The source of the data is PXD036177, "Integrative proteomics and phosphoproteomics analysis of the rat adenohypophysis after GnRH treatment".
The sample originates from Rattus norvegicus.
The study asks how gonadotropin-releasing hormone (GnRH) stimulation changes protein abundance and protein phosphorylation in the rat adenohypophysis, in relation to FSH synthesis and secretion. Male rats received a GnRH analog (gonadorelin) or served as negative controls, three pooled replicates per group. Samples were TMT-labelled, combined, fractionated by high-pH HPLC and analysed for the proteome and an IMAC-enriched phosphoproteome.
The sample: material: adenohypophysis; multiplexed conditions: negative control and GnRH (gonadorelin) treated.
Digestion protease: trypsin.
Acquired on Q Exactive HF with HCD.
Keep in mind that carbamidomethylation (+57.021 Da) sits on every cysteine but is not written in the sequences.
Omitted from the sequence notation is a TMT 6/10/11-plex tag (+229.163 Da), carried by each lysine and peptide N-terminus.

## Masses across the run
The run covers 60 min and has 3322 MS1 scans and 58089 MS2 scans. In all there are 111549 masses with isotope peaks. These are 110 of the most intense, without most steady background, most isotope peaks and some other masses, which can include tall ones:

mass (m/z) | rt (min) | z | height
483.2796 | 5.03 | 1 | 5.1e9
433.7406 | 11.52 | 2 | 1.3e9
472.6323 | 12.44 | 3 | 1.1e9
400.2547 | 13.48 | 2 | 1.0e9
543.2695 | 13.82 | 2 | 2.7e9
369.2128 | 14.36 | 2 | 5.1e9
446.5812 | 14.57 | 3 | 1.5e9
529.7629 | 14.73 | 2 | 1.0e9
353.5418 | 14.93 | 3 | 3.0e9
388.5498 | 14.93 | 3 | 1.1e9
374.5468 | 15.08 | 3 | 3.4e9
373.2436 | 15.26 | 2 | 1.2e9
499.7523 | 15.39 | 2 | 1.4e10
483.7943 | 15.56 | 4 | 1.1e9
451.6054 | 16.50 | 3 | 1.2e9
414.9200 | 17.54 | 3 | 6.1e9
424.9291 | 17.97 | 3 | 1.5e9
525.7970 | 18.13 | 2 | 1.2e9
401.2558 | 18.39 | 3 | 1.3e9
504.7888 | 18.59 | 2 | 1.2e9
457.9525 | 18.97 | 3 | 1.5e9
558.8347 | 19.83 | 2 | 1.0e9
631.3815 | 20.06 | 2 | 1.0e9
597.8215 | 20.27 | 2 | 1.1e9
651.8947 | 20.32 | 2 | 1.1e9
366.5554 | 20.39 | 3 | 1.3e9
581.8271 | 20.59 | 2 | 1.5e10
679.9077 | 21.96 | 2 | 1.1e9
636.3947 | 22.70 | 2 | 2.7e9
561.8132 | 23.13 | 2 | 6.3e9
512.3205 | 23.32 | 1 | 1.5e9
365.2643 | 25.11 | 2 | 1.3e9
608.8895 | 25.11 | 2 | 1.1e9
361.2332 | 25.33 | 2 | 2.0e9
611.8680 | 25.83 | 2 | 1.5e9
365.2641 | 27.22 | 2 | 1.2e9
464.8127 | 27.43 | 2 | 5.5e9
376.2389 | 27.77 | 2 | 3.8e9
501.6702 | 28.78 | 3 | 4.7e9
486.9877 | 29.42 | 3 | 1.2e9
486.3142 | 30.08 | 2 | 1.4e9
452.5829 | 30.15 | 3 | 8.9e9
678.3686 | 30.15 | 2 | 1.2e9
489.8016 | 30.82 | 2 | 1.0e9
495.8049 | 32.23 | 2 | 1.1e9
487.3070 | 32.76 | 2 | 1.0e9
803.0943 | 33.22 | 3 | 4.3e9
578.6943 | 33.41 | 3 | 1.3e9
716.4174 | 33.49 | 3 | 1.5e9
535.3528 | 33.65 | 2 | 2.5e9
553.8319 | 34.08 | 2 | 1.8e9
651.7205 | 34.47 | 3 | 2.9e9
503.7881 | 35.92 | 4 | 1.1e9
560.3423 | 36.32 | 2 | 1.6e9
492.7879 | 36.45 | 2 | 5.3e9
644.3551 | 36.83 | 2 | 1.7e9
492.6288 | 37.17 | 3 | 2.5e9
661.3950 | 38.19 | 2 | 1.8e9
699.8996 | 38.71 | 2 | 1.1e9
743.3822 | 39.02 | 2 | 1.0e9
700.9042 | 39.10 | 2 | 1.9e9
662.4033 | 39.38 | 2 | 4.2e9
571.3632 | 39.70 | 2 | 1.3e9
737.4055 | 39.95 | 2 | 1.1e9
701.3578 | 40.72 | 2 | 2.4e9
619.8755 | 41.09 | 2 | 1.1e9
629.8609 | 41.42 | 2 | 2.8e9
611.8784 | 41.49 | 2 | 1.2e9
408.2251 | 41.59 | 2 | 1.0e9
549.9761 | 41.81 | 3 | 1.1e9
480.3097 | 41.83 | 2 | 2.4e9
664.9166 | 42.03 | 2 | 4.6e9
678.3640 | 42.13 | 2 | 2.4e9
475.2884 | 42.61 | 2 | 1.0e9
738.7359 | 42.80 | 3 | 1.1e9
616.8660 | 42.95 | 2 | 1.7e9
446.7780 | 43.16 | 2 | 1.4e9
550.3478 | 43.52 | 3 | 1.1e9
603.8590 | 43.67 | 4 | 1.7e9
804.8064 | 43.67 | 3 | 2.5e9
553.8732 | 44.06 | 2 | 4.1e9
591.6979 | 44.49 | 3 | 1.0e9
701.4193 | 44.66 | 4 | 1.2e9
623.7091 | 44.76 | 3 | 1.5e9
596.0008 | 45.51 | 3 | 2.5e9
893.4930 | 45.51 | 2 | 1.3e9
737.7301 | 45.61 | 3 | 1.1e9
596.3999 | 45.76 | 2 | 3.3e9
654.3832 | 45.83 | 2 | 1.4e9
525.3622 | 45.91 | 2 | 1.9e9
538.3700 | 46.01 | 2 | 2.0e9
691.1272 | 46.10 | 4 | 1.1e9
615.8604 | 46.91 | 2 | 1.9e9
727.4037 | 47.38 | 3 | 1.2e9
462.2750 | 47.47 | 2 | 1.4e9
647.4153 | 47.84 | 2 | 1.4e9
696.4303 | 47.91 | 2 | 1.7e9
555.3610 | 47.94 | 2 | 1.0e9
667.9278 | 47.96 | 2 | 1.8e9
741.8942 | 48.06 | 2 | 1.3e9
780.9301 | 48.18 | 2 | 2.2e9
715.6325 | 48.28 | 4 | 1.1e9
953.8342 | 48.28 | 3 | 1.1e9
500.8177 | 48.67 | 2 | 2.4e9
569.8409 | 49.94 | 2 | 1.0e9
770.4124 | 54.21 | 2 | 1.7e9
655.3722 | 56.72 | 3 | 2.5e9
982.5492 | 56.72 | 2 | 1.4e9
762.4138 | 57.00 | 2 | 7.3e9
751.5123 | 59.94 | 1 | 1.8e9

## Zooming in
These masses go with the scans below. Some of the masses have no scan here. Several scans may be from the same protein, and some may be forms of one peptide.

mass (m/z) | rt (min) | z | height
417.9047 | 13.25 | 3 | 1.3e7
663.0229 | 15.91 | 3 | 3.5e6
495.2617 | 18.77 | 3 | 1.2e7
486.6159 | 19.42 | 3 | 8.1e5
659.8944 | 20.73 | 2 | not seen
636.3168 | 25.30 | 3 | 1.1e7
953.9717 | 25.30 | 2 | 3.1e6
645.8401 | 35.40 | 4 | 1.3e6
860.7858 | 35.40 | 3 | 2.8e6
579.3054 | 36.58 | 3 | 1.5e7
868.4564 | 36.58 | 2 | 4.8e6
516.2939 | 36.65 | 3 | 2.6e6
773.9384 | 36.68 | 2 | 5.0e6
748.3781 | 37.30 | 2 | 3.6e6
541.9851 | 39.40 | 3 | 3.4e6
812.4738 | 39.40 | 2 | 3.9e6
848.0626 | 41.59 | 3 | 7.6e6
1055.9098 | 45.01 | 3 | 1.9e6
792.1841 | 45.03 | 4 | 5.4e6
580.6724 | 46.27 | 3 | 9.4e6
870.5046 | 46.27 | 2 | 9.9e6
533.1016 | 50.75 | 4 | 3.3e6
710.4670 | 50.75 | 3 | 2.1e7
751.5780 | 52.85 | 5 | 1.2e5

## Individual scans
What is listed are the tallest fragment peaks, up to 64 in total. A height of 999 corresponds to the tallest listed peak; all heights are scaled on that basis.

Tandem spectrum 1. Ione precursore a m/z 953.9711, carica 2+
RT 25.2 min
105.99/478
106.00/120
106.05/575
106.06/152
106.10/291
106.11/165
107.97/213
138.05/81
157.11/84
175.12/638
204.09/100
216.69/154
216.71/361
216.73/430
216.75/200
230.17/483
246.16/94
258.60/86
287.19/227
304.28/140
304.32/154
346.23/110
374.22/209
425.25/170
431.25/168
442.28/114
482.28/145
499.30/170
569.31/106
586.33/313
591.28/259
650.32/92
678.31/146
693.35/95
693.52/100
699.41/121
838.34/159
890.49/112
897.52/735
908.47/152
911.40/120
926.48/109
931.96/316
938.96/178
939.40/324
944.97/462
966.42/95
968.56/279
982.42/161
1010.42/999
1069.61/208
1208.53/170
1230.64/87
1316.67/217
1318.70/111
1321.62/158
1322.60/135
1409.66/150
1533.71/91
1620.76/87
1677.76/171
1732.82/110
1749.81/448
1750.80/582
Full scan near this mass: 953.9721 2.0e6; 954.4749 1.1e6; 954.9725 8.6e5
Peak identities: 175.12 y1, 246.16 y2, 442.28 y4, 499.30 y5, 586.33 y6, 699.41 y7, 897.52 y9, 968.56 y10, 1069.61 y11, 1316.67 y13, 1533.71 y15, 1620.76 y16, 287.19 b1, 374.22 b2, 431.25 b3, 591.28 b4, 678.31 b5, 838.34 b6, 939.40 b7, 1010.42 b8, 1208.53 b10, 1321.62 b11, 1732.82 b16, 157.11 y1-H2O, 425.25 y4-NH3, 482.28 y5-NH3, 569.31 y6-NH3, 650.32 y13-NH3²⁺, 346.23 a2, 911.40 a7, 944.97 precursor-H2O²⁺, 230.17 cleaved tag
Best candidate: GSGCSCTAPTLSGPVAR
Match confidence: high
Protein: ARFGEF family member 3 (Arfgef3, A0A8I5ZMK5)

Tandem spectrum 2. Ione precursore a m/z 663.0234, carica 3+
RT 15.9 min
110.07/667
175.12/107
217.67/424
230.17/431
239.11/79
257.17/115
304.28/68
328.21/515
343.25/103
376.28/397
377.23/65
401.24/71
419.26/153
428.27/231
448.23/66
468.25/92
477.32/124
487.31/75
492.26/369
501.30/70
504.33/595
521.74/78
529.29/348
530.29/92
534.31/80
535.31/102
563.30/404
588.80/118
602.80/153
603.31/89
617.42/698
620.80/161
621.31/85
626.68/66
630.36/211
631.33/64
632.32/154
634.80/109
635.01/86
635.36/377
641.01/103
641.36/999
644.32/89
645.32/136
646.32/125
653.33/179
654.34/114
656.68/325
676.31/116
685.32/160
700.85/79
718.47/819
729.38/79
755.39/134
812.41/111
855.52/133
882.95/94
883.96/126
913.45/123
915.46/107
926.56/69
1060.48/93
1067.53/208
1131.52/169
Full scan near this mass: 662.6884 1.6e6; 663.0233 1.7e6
Peak identities: 376.28 y1, 504.33 y2, 617.42 y3, 718.47 y4, 855.52 y5, 428.27 y5²⁺, 926.56 y6, 729.38 y11²⁺, 401.24 b2, 529.29 b3, 755.39 b5, 812.41 b6, 913.45 b7, 1060.48 b8, 1131.52 b9, 634.80 b10²⁺, 685.32 b11²⁺, 487.31 y2-NH3, 419.26 y5-H2O²⁺, 1067.53 b9-CH4SO, 676.31 b11-H2O²⁺, 501.30 a3, 641.36 precursor-CH4SO³⁺, 656.68 precursor-H2O³⁺, 239.11 int. HT, 110.07 imm H, 230.17 cleaved tag
Best candidate: GNQPEGTM[Oxidation]AHTIQK at M+1
Match confidence: high
Protein: E3 ubiquitin-protein ligase (Dtx3l, D3Z8X6)

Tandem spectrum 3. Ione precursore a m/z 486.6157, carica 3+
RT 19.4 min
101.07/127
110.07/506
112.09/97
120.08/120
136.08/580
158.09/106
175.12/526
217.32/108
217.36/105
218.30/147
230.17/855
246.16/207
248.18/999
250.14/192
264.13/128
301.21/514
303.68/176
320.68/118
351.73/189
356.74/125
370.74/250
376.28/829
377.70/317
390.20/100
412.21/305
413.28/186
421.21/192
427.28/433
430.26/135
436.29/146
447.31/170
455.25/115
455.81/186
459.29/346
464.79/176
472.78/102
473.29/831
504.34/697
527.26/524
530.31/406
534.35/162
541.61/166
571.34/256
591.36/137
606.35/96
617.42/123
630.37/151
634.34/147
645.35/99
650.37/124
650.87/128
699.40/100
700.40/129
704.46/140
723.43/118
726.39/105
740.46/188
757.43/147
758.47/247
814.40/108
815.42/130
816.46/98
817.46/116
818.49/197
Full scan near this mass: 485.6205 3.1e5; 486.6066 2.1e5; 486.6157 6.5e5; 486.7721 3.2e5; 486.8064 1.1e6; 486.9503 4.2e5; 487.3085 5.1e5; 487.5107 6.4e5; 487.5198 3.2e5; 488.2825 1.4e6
Peak identities: 376.28 y1, 504.34 y2, 617.42 y3, 704.46 y4, 818.49 y5, 390.20 b1, 527.26 b2, 264.13 b2²⁺, 320.68 b3²⁺, 377.70 b4²⁺, 421.21 b5²⁺, 412.21 b5-H2O²⁺, 101.07 imm Q, 110.07 imm H, 230.17 cleaved tag
Best candidate: CHLNSIQK
Match confidence: high
Protein: Poly [ADP-ribose] polymerase (Parp4, A0A096MK99)

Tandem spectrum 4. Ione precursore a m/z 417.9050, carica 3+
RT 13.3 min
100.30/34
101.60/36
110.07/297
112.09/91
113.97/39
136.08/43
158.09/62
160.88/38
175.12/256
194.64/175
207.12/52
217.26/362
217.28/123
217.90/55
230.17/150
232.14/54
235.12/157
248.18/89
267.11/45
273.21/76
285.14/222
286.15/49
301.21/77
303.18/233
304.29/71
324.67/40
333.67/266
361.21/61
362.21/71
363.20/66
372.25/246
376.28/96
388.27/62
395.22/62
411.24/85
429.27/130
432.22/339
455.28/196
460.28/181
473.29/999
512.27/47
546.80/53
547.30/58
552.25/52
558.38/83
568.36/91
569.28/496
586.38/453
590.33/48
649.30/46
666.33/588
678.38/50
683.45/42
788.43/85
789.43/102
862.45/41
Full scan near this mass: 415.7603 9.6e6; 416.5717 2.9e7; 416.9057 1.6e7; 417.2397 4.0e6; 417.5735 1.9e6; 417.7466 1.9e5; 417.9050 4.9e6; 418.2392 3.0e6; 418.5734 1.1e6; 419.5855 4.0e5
Peak identities: 175.12 y1, 303.18 y2, 432.22 y3, 569.28 y4, 285.14 y4²⁺, 666.33 y5, 333.67 y5²⁺, 301.21 b1, 372.25 b2, 473.29 b3, 586.38 b4, 158.09 y1-NH3, 286.15 y2-NH3, 552.25 y4-NH3, 649.30 y5-NH3, 324.67 y5-H2O²⁺, 455.28 b3-H2O, 568.36 b4-H2O, 273.21 a1, 558.38 a4, 207.12 int. PH-CO, 235.12 int. PH, 267.11 int. HE, 110.07 imm H, 112.09 imm R-NH3, 230.17 cleaved tag
Best candidate: AATLPHEQR
Match confidence: high
Protein: Alpha- and gamma-adaptin-binding protein p34 (Aagab, Q9R0Z7)

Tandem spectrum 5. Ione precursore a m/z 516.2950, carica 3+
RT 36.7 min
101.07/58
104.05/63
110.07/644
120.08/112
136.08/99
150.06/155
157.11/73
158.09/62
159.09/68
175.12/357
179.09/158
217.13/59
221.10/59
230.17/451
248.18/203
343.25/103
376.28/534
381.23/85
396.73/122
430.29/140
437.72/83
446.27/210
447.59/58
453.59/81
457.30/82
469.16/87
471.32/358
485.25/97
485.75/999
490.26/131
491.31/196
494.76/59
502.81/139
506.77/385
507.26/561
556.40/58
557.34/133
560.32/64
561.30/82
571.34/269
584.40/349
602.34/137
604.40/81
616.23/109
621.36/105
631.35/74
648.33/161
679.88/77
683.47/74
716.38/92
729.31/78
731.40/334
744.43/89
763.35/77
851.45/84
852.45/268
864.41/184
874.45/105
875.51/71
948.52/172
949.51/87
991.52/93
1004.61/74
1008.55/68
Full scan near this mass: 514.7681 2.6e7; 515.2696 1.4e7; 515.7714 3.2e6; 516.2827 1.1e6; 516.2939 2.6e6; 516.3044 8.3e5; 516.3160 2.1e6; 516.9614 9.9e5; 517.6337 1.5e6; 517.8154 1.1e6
Peak identities: 175.12 y1, 490.26 y4, 561.30 y5, 648.33 y6, 763.35 y7, 864.41 y8, 343.25 b1, 471.32 b2, 584.40 b3, 683.47 b4, 157.11 y1-H2O, 158.09 y1-NH3, 556.40 a3, 101.07 imm Q, 230.17 cleaved tag
Best candidate: IQIVTDSASVER
Match confidence: high
Protein: Nuclear receptor subfamily 2 group C member 2 (Nr2c2, P55094)

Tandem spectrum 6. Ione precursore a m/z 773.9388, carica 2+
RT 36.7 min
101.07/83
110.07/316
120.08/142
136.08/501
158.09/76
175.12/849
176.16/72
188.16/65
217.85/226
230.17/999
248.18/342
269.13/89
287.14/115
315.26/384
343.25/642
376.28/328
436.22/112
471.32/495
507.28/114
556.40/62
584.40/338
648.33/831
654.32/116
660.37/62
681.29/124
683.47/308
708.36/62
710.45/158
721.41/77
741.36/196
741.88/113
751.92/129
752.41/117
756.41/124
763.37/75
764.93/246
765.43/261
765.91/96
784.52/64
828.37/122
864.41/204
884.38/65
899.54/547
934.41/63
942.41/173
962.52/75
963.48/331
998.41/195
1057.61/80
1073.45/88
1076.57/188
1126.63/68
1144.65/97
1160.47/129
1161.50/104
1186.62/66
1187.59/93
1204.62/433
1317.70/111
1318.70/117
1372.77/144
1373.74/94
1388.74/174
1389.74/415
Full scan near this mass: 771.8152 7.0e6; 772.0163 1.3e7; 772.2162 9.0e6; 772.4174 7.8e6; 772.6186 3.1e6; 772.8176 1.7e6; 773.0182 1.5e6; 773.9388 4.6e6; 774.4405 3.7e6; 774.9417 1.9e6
The same neutral mass as scan 5, in a different charge state and at about the same time. Recurring here: scan 5's b1, b2, b3, b4, y1, y6, y7 and y8.
Peak identities: 175.12 y1, 648.33 y6, 763.37 y7, 864.41 y8, 963.48 y9, 1076.57 y10, 1204.62 y11, 343.25 b1, 471.32 b2, 584.40 b3, 683.47 b4, 784.52 b5, 899.54 b6, 1057.61 b8, 1144.65 b9, 1372.77 b11, 158.09 y1-NH3, 287.14 y2-NH3, 1186.62 y11-H2O, 1187.59 y11-NH3, 1126.63 b9-H2O, 315.26 a1, 556.40 a3, 764.93 precursor-H2O²⁺, 765.43 precursor-NH3²⁺, 101.07 imm Q, 230.17 cleaved tag
Best candidate: IQIVTDSASVER
Match confidence: high
Protein: Nuclear receptor subfamily 2 group C member 2 (Nr2c2, P55094)

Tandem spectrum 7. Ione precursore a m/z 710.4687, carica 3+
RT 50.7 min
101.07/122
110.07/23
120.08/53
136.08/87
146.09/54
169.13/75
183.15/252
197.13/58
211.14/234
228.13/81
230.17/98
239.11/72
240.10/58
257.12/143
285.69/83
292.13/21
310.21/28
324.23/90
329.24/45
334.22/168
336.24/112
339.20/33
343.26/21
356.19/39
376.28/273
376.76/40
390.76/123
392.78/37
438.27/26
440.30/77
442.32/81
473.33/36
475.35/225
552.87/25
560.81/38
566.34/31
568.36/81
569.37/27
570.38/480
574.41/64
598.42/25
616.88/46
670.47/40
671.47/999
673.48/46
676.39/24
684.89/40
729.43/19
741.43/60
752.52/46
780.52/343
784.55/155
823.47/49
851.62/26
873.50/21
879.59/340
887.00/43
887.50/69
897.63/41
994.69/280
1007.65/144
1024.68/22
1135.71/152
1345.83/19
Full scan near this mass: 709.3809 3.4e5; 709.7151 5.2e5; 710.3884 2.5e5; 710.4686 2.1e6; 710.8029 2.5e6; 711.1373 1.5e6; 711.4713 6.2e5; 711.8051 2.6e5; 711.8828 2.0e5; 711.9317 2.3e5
Peak identities: 376.28 y1, 475.35 y2, 574.41 y3, 671.47 y4, 336.24 y4²⁺, 784.55 y5, 392.78 y5²⁺, 897.63 y6, 994.69 y7, 329.24 b1, 442.32 b2, 570.38 b3, 780.52 b5, 879.59 b6, 1007.65 b7, 1135.71 b8, 1345.83 b10, 752.52 a5, 169.13 int. PV-CO, 183.15 int. PL-CO, 197.13 int. PV, 211.14 int. PL, 228.13 int. VQ, 257.12 int. QQ, 310.21 int. PLV, 324.23 int. PIL, 339.20 int. IQP, 356.19 int. VQQ, 438.27 int. QPLV, 566.34 int. PLVQQ, 101.07 imm Q, 230.17 cleaved tag
Best candidate: VIQPLVQQPILPVVK
Match confidence: high
Protein: RNA binding motif protein 26 (Rbm26, D3ZRC3)

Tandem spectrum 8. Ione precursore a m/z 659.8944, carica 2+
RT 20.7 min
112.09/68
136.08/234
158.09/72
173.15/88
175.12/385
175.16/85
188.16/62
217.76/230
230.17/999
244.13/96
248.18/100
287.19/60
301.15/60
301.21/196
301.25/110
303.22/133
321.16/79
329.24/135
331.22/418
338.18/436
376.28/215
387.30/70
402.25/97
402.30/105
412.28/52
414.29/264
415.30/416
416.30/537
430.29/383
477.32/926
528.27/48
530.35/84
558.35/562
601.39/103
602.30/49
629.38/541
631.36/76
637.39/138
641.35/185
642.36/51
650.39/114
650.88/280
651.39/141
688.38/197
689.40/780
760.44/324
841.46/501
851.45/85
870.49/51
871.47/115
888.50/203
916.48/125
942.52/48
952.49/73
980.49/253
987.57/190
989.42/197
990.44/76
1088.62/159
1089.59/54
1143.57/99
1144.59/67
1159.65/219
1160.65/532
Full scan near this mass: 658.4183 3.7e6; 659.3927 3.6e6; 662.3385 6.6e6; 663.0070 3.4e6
Peak identities: 376.28 y1, 477.32 y2, 689.40 y4, 760.44 y5, 888.50 y6, 987.57 y7, 331.22 b1, 430.29 b2, 558.35 b3, 629.38 b4, 841.46 b6, 870.49 y6-H2O, 871.47 y6-NH3, 412.28 b2-H2O, 402.30 a2, 530.35 a3, 601.39 a4, 650.39 precursor-H2O²⁺, 650.88 precursor-NH3²⁺, 230.17 cleaved tag
Best candidate: TVQAPDTK at M+1
Match confidence: high
Protein: ARFGEF family member 3 (Arfgef3, A0A8I5ZMK5)

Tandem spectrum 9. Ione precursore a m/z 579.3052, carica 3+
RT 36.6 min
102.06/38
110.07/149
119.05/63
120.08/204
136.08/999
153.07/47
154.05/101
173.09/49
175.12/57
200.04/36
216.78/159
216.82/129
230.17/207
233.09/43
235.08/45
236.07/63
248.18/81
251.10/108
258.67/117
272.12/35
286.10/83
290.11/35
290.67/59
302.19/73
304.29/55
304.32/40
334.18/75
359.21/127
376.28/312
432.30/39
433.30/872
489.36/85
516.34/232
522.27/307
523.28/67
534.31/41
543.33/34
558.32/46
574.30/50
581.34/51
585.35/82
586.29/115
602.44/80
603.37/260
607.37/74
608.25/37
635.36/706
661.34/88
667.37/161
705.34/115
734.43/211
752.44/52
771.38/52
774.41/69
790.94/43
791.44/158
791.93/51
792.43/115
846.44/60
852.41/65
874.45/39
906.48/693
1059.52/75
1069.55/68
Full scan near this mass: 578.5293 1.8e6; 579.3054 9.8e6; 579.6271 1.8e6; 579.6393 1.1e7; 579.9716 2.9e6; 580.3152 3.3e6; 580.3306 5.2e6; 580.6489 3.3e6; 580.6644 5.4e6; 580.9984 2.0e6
Peak identities: 376.28 y1, 433.30 y2, 290.67 y3²⁺, 667.37 y4, 334.18 y4²⁺, 359.21 b1, 522.27 b2, 635.36 b3, 734.43 b4, 791.44 b5, 906.48 b6, 1069.55 b7, 516.34 y3-CH4SO, 258.67 y3-CH4SO²⁺, 603.37 y4-CH4SO, 302.19 y4-CH4SO²⁺, 607.37 a3, 233.09 int. YS-H2O, 251.10 int. YS, 272.12 int. VGD, 102.06 imm E, 136.08 imm Y, 230.17 cleaved tag
Best candidate: EYLVGDYSM[Oxidation]GK
Match confidence: high
Protein: ARFGEF family member 3 (Arfgef3, A0A8I5ZMK5)

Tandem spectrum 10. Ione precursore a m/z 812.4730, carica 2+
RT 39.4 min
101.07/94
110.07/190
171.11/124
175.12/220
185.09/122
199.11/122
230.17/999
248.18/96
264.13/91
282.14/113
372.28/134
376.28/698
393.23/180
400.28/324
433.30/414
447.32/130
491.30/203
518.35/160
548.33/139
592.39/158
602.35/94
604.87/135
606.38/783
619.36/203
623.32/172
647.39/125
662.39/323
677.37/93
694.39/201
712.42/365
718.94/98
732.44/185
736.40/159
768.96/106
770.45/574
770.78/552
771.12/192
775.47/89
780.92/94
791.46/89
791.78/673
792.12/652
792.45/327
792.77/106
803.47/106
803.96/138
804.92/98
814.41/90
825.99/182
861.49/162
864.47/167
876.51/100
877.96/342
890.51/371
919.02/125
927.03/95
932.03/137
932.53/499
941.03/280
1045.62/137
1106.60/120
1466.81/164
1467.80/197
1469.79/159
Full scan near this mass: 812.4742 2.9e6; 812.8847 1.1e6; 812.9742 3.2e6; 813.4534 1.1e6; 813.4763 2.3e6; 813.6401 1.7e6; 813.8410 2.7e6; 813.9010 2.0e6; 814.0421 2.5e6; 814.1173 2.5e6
Peak identities: 376.28 y1, 447.32 y2, 518.35 y3, 647.39 y4, 393.23 b1, 623.32 b3, 736.40 b4, 864.47 b5, 1106.60 b7, 803.47 precursor-H2O²⁺, 803.96 precursor-NH3²⁺, 101.07 imm Q, 230.17 cleaved tag
Best candidate: YTELQLEAAK
Match confidence: fairly high
Protein: RNA binding motif protein 26 (Rbm26, D3ZRC3)
Another precursor seems to contribute: GLPTQQKPDLNETPTTQPSVSDSHLAELQDK, charge 5, m/z 813.24; its peaks: 400.28 b2, 491.30 y2, 619.36 y3, 732.44 y4, 861.49 y5, 932.53 y6, 1045.62 y7

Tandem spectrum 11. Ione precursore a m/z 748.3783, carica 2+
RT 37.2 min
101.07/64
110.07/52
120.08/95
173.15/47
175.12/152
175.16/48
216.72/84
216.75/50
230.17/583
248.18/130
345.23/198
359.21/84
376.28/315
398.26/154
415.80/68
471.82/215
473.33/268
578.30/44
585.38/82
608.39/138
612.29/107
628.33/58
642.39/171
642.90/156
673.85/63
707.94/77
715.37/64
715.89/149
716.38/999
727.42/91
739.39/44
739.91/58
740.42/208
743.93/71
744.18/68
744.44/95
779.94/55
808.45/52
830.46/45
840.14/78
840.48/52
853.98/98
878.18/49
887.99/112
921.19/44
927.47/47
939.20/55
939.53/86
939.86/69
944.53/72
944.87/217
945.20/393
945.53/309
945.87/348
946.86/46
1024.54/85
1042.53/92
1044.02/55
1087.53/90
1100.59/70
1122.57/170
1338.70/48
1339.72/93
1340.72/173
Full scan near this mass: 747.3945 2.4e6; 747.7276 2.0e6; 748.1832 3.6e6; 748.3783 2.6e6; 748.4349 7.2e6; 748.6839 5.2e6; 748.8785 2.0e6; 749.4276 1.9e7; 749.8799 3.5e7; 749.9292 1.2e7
Peak identities: none made
Best candidate: unknown

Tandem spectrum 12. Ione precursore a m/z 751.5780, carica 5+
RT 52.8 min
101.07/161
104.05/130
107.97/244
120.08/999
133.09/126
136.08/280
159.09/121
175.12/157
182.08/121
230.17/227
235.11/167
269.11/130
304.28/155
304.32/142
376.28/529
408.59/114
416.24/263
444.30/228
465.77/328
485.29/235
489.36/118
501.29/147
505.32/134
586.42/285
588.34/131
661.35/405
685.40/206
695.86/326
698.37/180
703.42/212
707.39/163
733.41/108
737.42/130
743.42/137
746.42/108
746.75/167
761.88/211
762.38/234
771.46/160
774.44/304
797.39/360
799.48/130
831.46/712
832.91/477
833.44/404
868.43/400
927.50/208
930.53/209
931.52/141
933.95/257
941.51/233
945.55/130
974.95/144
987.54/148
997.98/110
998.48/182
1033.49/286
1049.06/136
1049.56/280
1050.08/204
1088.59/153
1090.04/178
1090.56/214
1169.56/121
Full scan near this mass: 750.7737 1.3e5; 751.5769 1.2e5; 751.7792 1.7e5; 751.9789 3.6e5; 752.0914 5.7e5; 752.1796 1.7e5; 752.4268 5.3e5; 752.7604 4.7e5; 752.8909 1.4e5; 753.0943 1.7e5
Peak identities: 175.12 y1, 761.88 y10²⁺, 797.39 y11²⁺, 832.91 y12²⁺, 868.43 y13²⁺, 933.95 y14²⁺, 997.98 y15²⁺, 1033.49 y16²⁺, 1090.04 y17²⁺, 661.35 b4, 774.44 b5, 831.46 b6, 930.53 b7, 101.07 imm Q, 104.05 imm M, 230.17 cleaved tag, 762.38 y10²⁺ M+1, 998.48 y15²⁺ M+1
Best candidate: LSCALGVAANCASALAQMAAASCVQEEKEER
Match confidence: fairly high
Protein: ARFGEF family member 3 (Arfgef3, A0A8I5ZMK5)

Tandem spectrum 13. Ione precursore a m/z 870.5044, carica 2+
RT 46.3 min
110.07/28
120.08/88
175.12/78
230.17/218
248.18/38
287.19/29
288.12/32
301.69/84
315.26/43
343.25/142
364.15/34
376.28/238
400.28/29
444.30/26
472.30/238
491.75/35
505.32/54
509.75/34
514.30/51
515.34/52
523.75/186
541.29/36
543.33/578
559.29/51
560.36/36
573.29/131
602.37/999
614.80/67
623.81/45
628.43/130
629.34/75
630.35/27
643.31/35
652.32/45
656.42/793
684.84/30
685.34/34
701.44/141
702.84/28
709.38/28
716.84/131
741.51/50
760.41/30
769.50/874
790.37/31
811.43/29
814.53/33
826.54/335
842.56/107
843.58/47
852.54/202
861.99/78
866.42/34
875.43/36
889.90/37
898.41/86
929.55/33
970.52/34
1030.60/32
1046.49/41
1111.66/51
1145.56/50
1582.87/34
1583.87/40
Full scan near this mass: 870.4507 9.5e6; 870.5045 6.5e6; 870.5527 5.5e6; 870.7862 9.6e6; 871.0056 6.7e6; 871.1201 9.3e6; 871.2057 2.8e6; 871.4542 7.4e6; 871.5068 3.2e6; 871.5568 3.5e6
Peak identities: 175.12 y1, 1111.66 y9, 287.19 b1, 400.28 b2, 629.34 b4, 970.52 b7, 852.54 y7-NH3, 861.99 precursor-NH3²⁺, 230.17 cleaved tag
Best candidate: GLNDNQVQQLLLR
Match confidence: fairly high
Protein: ARFGEF family member 3 (Arfgef3, A0A8I5ZMK5)
Another precursor seems to contribute: FHM[Oxidation]VDGNVTGEFTDLVPEK, charge 3, m/z 870.45; its peaks: 376.28 y1, 505.32 y2, 514.30 b2, 602.37 y3, 701.44 y4, 760.41 b4, 814.53 y5, 875.43 b5, 929.55 y6, 1030.60 y7, 1046.49 b7, 1145.56 b8

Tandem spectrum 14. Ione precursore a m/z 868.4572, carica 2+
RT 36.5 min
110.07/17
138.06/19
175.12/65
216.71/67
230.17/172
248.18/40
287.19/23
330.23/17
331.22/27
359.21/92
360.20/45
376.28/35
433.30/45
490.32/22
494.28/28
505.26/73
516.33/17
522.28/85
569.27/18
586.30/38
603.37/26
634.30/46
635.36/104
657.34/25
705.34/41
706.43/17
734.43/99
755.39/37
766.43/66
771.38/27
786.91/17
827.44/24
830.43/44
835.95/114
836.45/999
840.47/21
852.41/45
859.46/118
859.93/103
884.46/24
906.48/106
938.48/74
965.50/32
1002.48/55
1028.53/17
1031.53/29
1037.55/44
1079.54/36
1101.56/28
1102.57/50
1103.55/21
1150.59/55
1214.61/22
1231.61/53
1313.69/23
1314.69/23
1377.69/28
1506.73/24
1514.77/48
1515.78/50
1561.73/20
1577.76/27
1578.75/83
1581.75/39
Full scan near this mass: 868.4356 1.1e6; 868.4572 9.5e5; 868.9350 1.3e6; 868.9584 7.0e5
The same neutral mass as scan 9, at another charge and at about the same time. Shared peaks include that scan's b1, b2, b3, b4, b6, y1 and y2.
Peak identities: 376.28 y1, 433.30 y2, 830.43 y5, 1002.48 y7, 1377.69 y10, 359.21 b1, 522.28 b2, 635.36 b3, 734.43 b4, 906.48 b6, 516.33 y3-CH4SO, 766.43 y5-CH4SO, 938.48 y7-CH4SO, 1037.55 y8-CH4SO, 1313.69 y10-CH4SO, 331.22 a1, 494.28 a2, 706.43 a4, 836.45 precursor-CH4SO²⁺, 859.93 precursor-NH3²⁺, 230.17 cleaved tag, 1314.69 y10-CH4SO M+1
Best candidate: EYLVGDYSM[Oxidation]GK
Match confidence: high
Protein: ARFGEF family member 3 (Arfgef3, A0A8I5ZMK5)

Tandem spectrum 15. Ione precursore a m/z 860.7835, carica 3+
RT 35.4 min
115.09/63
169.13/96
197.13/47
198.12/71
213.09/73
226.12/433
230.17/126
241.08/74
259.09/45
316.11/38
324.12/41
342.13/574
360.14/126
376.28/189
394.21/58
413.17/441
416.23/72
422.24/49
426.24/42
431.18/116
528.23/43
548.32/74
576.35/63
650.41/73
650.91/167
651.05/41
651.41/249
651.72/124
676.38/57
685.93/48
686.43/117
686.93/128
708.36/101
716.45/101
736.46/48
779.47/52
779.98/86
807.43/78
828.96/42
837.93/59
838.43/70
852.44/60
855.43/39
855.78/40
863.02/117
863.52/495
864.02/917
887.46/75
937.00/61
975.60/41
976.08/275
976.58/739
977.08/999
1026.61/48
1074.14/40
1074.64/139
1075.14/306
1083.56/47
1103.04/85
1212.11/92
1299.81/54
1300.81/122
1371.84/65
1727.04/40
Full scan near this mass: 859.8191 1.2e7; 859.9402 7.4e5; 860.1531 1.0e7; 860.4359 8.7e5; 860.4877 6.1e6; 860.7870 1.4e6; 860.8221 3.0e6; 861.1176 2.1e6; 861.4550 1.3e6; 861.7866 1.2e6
Peak identities: 376.28 y1, 548.32 y3, 708.36 y4, 807.43 y5, 416.23 b2, 676.38 b10²⁺, 837.93 b12²⁺, 887.46 b13²⁺, 937.00 b14²⁺, 1103.04 b17²⁺, 230.17 cleaved tag, 838.43 b12²⁺ M+1
Best candidate: ADVQRPQVVEYCVVCGDK
Match confidence: fairly high
Protein: Nuclear receptor subfamily 2 group C member 2 (Nr2c2, P55094)

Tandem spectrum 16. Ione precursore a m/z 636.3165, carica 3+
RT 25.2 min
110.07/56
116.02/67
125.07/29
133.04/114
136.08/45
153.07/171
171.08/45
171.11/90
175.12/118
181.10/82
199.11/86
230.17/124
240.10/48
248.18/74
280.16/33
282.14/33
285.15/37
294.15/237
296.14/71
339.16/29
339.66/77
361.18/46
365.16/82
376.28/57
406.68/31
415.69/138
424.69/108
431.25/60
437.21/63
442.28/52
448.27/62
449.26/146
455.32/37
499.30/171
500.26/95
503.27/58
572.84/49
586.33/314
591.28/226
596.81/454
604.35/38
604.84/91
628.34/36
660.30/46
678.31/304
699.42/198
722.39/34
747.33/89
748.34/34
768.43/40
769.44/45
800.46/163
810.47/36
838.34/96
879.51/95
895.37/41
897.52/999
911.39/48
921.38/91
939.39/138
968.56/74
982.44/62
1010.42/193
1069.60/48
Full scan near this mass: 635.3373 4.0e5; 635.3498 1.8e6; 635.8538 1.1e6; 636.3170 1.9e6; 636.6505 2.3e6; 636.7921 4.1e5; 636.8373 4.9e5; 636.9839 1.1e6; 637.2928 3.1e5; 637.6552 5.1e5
The same neutral mass as scan 1, at another charge and at about the same time. The peaks in common include scan 1's y1, y4, y5, y6, y7, y9, y10 and y11.
Peak identities: 175.12 y1, 442.28 y4, 499.30 y5, 586.33 y6, 699.42 y7, 800.46 y8, 897.52 y9, 449.26 y9²⁺, 968.56 y10, 1069.60 y11, 431.25 b3, 591.28 b4, 678.31 b5, 838.34 b6, 939.39 b7, 1010.42 b8, 879.51 y9-H2O, 660.30 b5-H2O, 921.38 b7-H2O, 911.39 a7, 982.44 a8, 171.11 int. VA, 181.10 int. PT-H2O, 199.11 int. PT, 133.04 imm C(cam), 230.17 cleaved tag
Best candidate: GSGCSCTAPTLSGPVAR
Match confidence: high
Protein: ARFGEF family member 3 (Arfgef3, A0A8I5ZMK5)

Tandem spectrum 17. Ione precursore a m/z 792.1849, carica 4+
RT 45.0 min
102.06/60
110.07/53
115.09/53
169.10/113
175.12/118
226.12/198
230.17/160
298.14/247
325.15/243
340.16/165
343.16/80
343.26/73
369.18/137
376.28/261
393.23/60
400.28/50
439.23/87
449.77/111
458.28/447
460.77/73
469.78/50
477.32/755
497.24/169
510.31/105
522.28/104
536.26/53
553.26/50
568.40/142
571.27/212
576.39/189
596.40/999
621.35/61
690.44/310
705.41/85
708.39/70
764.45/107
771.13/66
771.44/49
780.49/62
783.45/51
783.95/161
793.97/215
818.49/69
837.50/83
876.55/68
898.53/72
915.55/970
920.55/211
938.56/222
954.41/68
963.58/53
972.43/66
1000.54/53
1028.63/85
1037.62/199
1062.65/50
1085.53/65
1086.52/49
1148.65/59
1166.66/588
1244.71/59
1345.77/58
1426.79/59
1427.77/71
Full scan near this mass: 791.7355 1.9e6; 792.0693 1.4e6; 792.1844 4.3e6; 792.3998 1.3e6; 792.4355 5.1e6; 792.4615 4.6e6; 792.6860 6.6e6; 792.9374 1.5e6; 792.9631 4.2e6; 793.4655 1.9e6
Peak identities: 376.28 y1, 477.32 y2, 576.39 y3, 690.44 y4, 818.49 y5, 915.55 y6, 458.28 y6²⁺, 1028.63 y7, 1244.71 y9, 1345.77 y10, 1000.54 y17²⁺, 343.26 b1, 400.28 b2, 596.40 b4, 780.49 b6, 837.50 b7, 938.56 b8, 1037.62 b9, 1166.66 b10, 898.53 y6-NH3, 449.77 y6-NH3²⁺, 920.55 b8-H2O, 1148.65 b10-H2O, 568.40 a4, 169.10 int. PA, 226.12 int. PQ, 298.14 int. EPA, 340.16 int. PQN, 343.16 int. PSGT, 369.18 int. PAEA, 439.23 int. PQNV, 497.24 int. PAEAQ, 571.27 int. PSGTVE, 102.06 imm E, 230.17 cleaved tag
Best candidate: LGPVPSGTVEPAEAQSATSELPQNVTK
Match confidence: high
Protein: RNA binding motif protein 26 (Rbm26, D3ZRC3)

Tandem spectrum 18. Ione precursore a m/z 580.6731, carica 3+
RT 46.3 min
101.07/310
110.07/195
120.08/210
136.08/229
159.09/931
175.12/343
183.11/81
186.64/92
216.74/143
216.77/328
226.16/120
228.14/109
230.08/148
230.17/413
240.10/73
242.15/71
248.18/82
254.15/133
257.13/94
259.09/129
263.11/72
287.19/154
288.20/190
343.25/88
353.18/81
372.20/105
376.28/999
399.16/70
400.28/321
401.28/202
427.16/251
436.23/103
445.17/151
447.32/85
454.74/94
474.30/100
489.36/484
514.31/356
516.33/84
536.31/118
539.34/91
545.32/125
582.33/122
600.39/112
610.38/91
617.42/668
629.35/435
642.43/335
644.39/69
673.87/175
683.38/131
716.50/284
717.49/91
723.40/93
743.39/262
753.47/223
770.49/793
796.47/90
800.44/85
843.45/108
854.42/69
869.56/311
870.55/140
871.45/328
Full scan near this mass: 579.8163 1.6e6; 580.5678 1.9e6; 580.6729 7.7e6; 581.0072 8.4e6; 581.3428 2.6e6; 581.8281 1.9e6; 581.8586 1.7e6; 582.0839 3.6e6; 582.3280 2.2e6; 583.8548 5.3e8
Same neutral mass as scan 13, in a different charge state and at about the same time. Shared peaks include scan 13's b1, b2, b4 and y1.
Peak identities: 175.12 y1, 288.20 y2, 401.28 y3, 642.43 y5, 770.49 y6, 869.56 y7, 287.19 b1, 400.28 b2, 514.31 b3, 629.35 b4, 743.39 b5, 871.45 b6, 753.47 y6-NH3, 854.42 b6-NH3, 843.45 a6, 101.07 imm Q, 230.17 cleaved tag
Best candidate: GLNDNQVQQLLLR
Match confidence: high
Protein: ARFGEF family member 3 (Arfgef3, A0A8I5ZMK5)

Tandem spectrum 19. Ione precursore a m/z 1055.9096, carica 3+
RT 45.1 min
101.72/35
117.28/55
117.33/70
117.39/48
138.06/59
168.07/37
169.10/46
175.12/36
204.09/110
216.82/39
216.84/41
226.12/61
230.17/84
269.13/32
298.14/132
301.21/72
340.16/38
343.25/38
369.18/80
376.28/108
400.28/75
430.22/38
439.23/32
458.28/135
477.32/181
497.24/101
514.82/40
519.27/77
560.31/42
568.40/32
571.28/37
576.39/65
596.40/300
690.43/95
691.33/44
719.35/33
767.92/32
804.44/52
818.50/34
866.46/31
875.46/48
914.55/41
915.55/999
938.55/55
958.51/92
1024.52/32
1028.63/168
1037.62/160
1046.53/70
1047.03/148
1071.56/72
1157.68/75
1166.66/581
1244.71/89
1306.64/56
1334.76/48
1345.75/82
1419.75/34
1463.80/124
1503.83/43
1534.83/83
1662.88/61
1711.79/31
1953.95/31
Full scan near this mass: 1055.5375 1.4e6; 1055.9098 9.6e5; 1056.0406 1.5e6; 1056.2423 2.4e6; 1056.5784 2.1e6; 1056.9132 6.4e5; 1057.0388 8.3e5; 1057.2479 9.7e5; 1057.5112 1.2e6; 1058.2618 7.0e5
The same neutral mass as scan 17, in a different charge state and at about the same time. Recurring here: scan 17's y2, y3, y4, y6, y6²⁺, y7, y9 and y10.
Peak identities: 376.28 y1, 477.32 y2, 576.39 y3, 690.43 y4, 915.55 y6, 458.28 y6²⁺, 1028.63 y7, 514.82 y7²⁺, 1157.68 y8, 1244.71 y9, 1345.75 y10, 1503.83 y12, 343.25 b1, 400.28 b2, 596.40 b4, 938.55 b8, 1037.62 b9, 1166.66 b10, 1334.76 b12, 1463.80 b13, 1534.83 b14, 1662.88 b15, 568.40 a4, 169.10 int. PA, 226.12 int. PQ, 298.14 int. EPA, 340.16 int. PQN, 369.18 int. PAEA, 439.23 int. PQNV, 497.24 int. PAEAQ, 571.28 int. PSGTVE, 230.17 cleaved tag
Best candidate: LGPVPSGTVEPAEAQSATSELPQNVTK
Match confidence: high
Protein: RNA binding motif protein 26 (Rbm26, D3ZRC3)

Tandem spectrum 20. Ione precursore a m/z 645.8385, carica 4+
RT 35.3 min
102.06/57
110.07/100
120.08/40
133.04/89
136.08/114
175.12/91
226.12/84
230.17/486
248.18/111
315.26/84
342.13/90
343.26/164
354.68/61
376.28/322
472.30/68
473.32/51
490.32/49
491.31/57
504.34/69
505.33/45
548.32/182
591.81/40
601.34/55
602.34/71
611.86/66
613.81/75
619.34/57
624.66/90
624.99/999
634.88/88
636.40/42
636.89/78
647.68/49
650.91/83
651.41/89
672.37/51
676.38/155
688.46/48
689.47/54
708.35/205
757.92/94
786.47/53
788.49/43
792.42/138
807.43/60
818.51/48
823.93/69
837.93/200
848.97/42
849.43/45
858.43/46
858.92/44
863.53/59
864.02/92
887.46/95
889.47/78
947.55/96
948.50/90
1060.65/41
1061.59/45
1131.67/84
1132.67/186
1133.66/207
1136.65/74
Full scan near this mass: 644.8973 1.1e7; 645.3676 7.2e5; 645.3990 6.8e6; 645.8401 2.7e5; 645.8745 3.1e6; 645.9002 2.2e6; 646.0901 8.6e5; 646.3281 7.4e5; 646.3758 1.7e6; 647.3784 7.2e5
The same neutral mass as scan 15, at another charge and at about the same time. Recurring here: scan 15's b10²⁺, b12²⁺, b13²⁺, y1, y3, y4 and y5.
Peak identities: 376.28 y1, 491.31 y2, 548.32 y3, 708.35 y4, 354.68 y4²⁺, 807.43 y5, 611.86 b9²⁺, 676.38 b10²⁺, 757.92 b11²⁺, 837.93 b12²⁺, 887.46 b13²⁺, 889.47 y6-NH3, 102.06 imm E, 133.04 imm C(cam), 136.08 imm Y, 230.17 cleaved tag
Best candidate: ADVQRPQVVEYCVVCGDK
Match confidence: high
Protein: Nuclear receptor subfamily 2 group C member 2 (Nr2c2, P55094)

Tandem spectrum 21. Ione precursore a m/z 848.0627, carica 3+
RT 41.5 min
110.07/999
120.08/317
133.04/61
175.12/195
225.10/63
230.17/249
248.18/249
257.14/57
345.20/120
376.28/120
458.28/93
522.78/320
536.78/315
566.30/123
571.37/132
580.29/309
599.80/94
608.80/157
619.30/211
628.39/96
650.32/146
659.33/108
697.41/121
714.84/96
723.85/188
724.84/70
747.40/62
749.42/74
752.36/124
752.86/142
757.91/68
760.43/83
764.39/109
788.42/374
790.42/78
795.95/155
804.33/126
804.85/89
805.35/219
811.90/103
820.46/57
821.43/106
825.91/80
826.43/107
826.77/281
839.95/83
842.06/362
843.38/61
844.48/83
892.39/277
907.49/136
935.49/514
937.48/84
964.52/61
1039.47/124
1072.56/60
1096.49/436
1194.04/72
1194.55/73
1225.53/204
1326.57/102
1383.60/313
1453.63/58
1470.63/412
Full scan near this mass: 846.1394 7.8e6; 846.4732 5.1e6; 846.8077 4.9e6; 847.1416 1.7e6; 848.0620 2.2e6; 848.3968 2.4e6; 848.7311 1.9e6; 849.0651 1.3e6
Peak identities: 175.12 y1, 619.30 y5, 892.39 y8, 1039.47 y9, 1096.49 y10, 1225.53 y11, 1326.57 y12, 1383.60 y13, 1470.63 y14, 345.20 b1, 458.28 b2, 571.37 b3, 628.39 b4, 788.42 b5, 935.49 b6, 1072.56 b7, 536.78 b7²⁺, 580.29 b8²⁺, 608.80 b9²⁺, 659.33 b10²⁺, 723.85 b11²⁺, 752.36 b12²⁺, 599.80 b9-H2O²⁺, 650.32 b10-H2O²⁺, 714.84 b11-H2O²⁺, 760.43 a5, 907.49 a6, 842.06 precursor-H2O³⁺, 225.10 int. HS, 110.07 imm H, 120.08 imm F, 133.04 imm C(cam), 230.17 cleaved tag, 752.86 b12²⁺ M+1
Best candidate: DLLGCFHSGTEGFSGEGCQVR
Match confidence: high
Protein: ARFGEF family member 3 (Arfgef3, A0A8I5ZMK5)

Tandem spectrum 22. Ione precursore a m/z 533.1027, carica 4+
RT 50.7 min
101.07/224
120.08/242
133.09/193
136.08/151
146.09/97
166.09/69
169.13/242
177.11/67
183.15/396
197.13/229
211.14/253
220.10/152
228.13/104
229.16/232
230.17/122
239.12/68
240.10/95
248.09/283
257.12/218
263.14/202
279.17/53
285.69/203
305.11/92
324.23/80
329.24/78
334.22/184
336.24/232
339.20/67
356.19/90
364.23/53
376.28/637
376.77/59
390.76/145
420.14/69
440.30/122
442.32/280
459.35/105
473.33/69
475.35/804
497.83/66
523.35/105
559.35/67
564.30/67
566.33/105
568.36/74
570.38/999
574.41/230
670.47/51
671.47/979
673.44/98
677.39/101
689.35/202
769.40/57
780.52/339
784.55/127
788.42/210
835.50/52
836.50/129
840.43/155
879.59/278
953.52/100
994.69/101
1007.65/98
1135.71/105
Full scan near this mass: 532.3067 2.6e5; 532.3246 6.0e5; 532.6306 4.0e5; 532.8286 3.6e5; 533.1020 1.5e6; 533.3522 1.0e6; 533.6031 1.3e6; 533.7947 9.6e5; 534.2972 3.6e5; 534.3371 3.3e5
The same neutral mass as scan 7, at another charge and at about the same time. Recurring here: scan 7's b8, y1, y2, y3, y4, y4²⁺, y5 and y7.
Peak identities: 376.28 y1, 475.35 y2, 574.41 y3, 671.47 y4, 336.24 y4²⁺, 784.55 y5, 994.69 y7, 390.76 y12⁴⁺, 329.24 b1, 442.32 b2, 570.38 b3, 780.52 b5, 879.59 b6, 1007.65 b7, 1135.71 b8, 169.13 int. PV-CO, 183.15 int. PL-CO, 197.13 int. PV, 211.14 int. PL, 228.13 int. VQ, 257.12 int. QQ, 324.23 int. PIL, 339.20 int. IQP, 356.19 int. VQQ, 566.33 int. PLVQQ, 101.07 imm Q, 230.17 cleaved tag
Best candidate: VIQPLVQQPILPVVK
Match confidence: high
Protein: RNA binding motif protein 26 (Rbm26, D3ZRC3)

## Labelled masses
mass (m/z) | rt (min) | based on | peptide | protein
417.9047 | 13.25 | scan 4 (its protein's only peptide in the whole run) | AATLPHEQR | Aagab (rests on one peptide)
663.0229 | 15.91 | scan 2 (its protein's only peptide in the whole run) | GNQPEGTM[Oxidation]AHTIQK at M+1 | Dtx3l (rests on one peptide)
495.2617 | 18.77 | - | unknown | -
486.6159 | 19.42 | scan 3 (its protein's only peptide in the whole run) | CHLNSIQK | Parp4 (rests on one peptide)
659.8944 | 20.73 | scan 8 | TVQAPDTK at M+1 | Arfgef3
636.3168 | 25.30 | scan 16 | GSGCSCTAPTLSGPVAR | Arfgef3
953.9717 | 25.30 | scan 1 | GSGCSCTAPTLSGPVAR | Arfgef3
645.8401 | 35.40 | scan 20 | ADVQRPQVVEYCVVCGDK | Nr2c2
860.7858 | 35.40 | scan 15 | ADVQRPQVVEYCVVCGDK | Nr2c2
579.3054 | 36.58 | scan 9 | EYLVGDYSM[Oxidation]GK | Arfgef3
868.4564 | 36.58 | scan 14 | EYLVGDYSM[Oxidation]GK | Arfgef3
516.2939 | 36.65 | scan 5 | IQIVTDSASVER | Nr2c2
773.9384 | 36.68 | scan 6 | IQIVTDSASVER | Nr2c2
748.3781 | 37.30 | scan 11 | unknown | -
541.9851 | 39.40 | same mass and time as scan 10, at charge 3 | YTELQLEAAK | Rbm26
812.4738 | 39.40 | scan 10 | YTELQLEAAK | Rbm26
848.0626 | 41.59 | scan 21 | DLLGCFHSGTEGFSGEGCQVR | Arfgef3
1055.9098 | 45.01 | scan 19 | LGPVPSGTVEPAEAQSATSELPQNVTK | Rbm26
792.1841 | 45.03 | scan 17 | LGPVPSGTVEPAEAQSATSELPQNVTK | Rbm26
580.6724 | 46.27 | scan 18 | GLNDNQVQQLLLR | Arfgef3
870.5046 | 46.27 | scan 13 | GLNDNQVQQLLLR | Arfgef3
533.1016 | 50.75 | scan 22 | VIQPLVQQPILPVVK | Rbm26
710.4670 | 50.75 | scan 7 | VIQPLVQQPILPVVK | Rbm26
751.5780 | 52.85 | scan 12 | LSCALGVAANCASALAQMAAASCVQEEKEER | Arfgef3

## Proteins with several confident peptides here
- Scans 1, 8, 9, 12, 13, 14, 16, 18 and 21: 6 peptides of ARFGEF family member 3 (Arfgef3, A0A8I5ZMK5). These scans cover residues 304-320, 445-457, 920-950, 1312-1322, 1620-1640 and 1743-1750 of its 2171 residues.
- Scans 5, 6, 15 and 20: 2 peptides of Nuclear receptor subfamily 2 group C member 2 (Nr2c2, P55094). These scans cover residues 90-101 and 106-123 of its 596 residues.
- Scans 7, 10, 17, 19 and 22: 3 peptides of RNA binding motif protein 26 (Rbm26, D3ZRC3). These scans cover residues 629-643, 650-676 and 848-857 of its 1017 residues.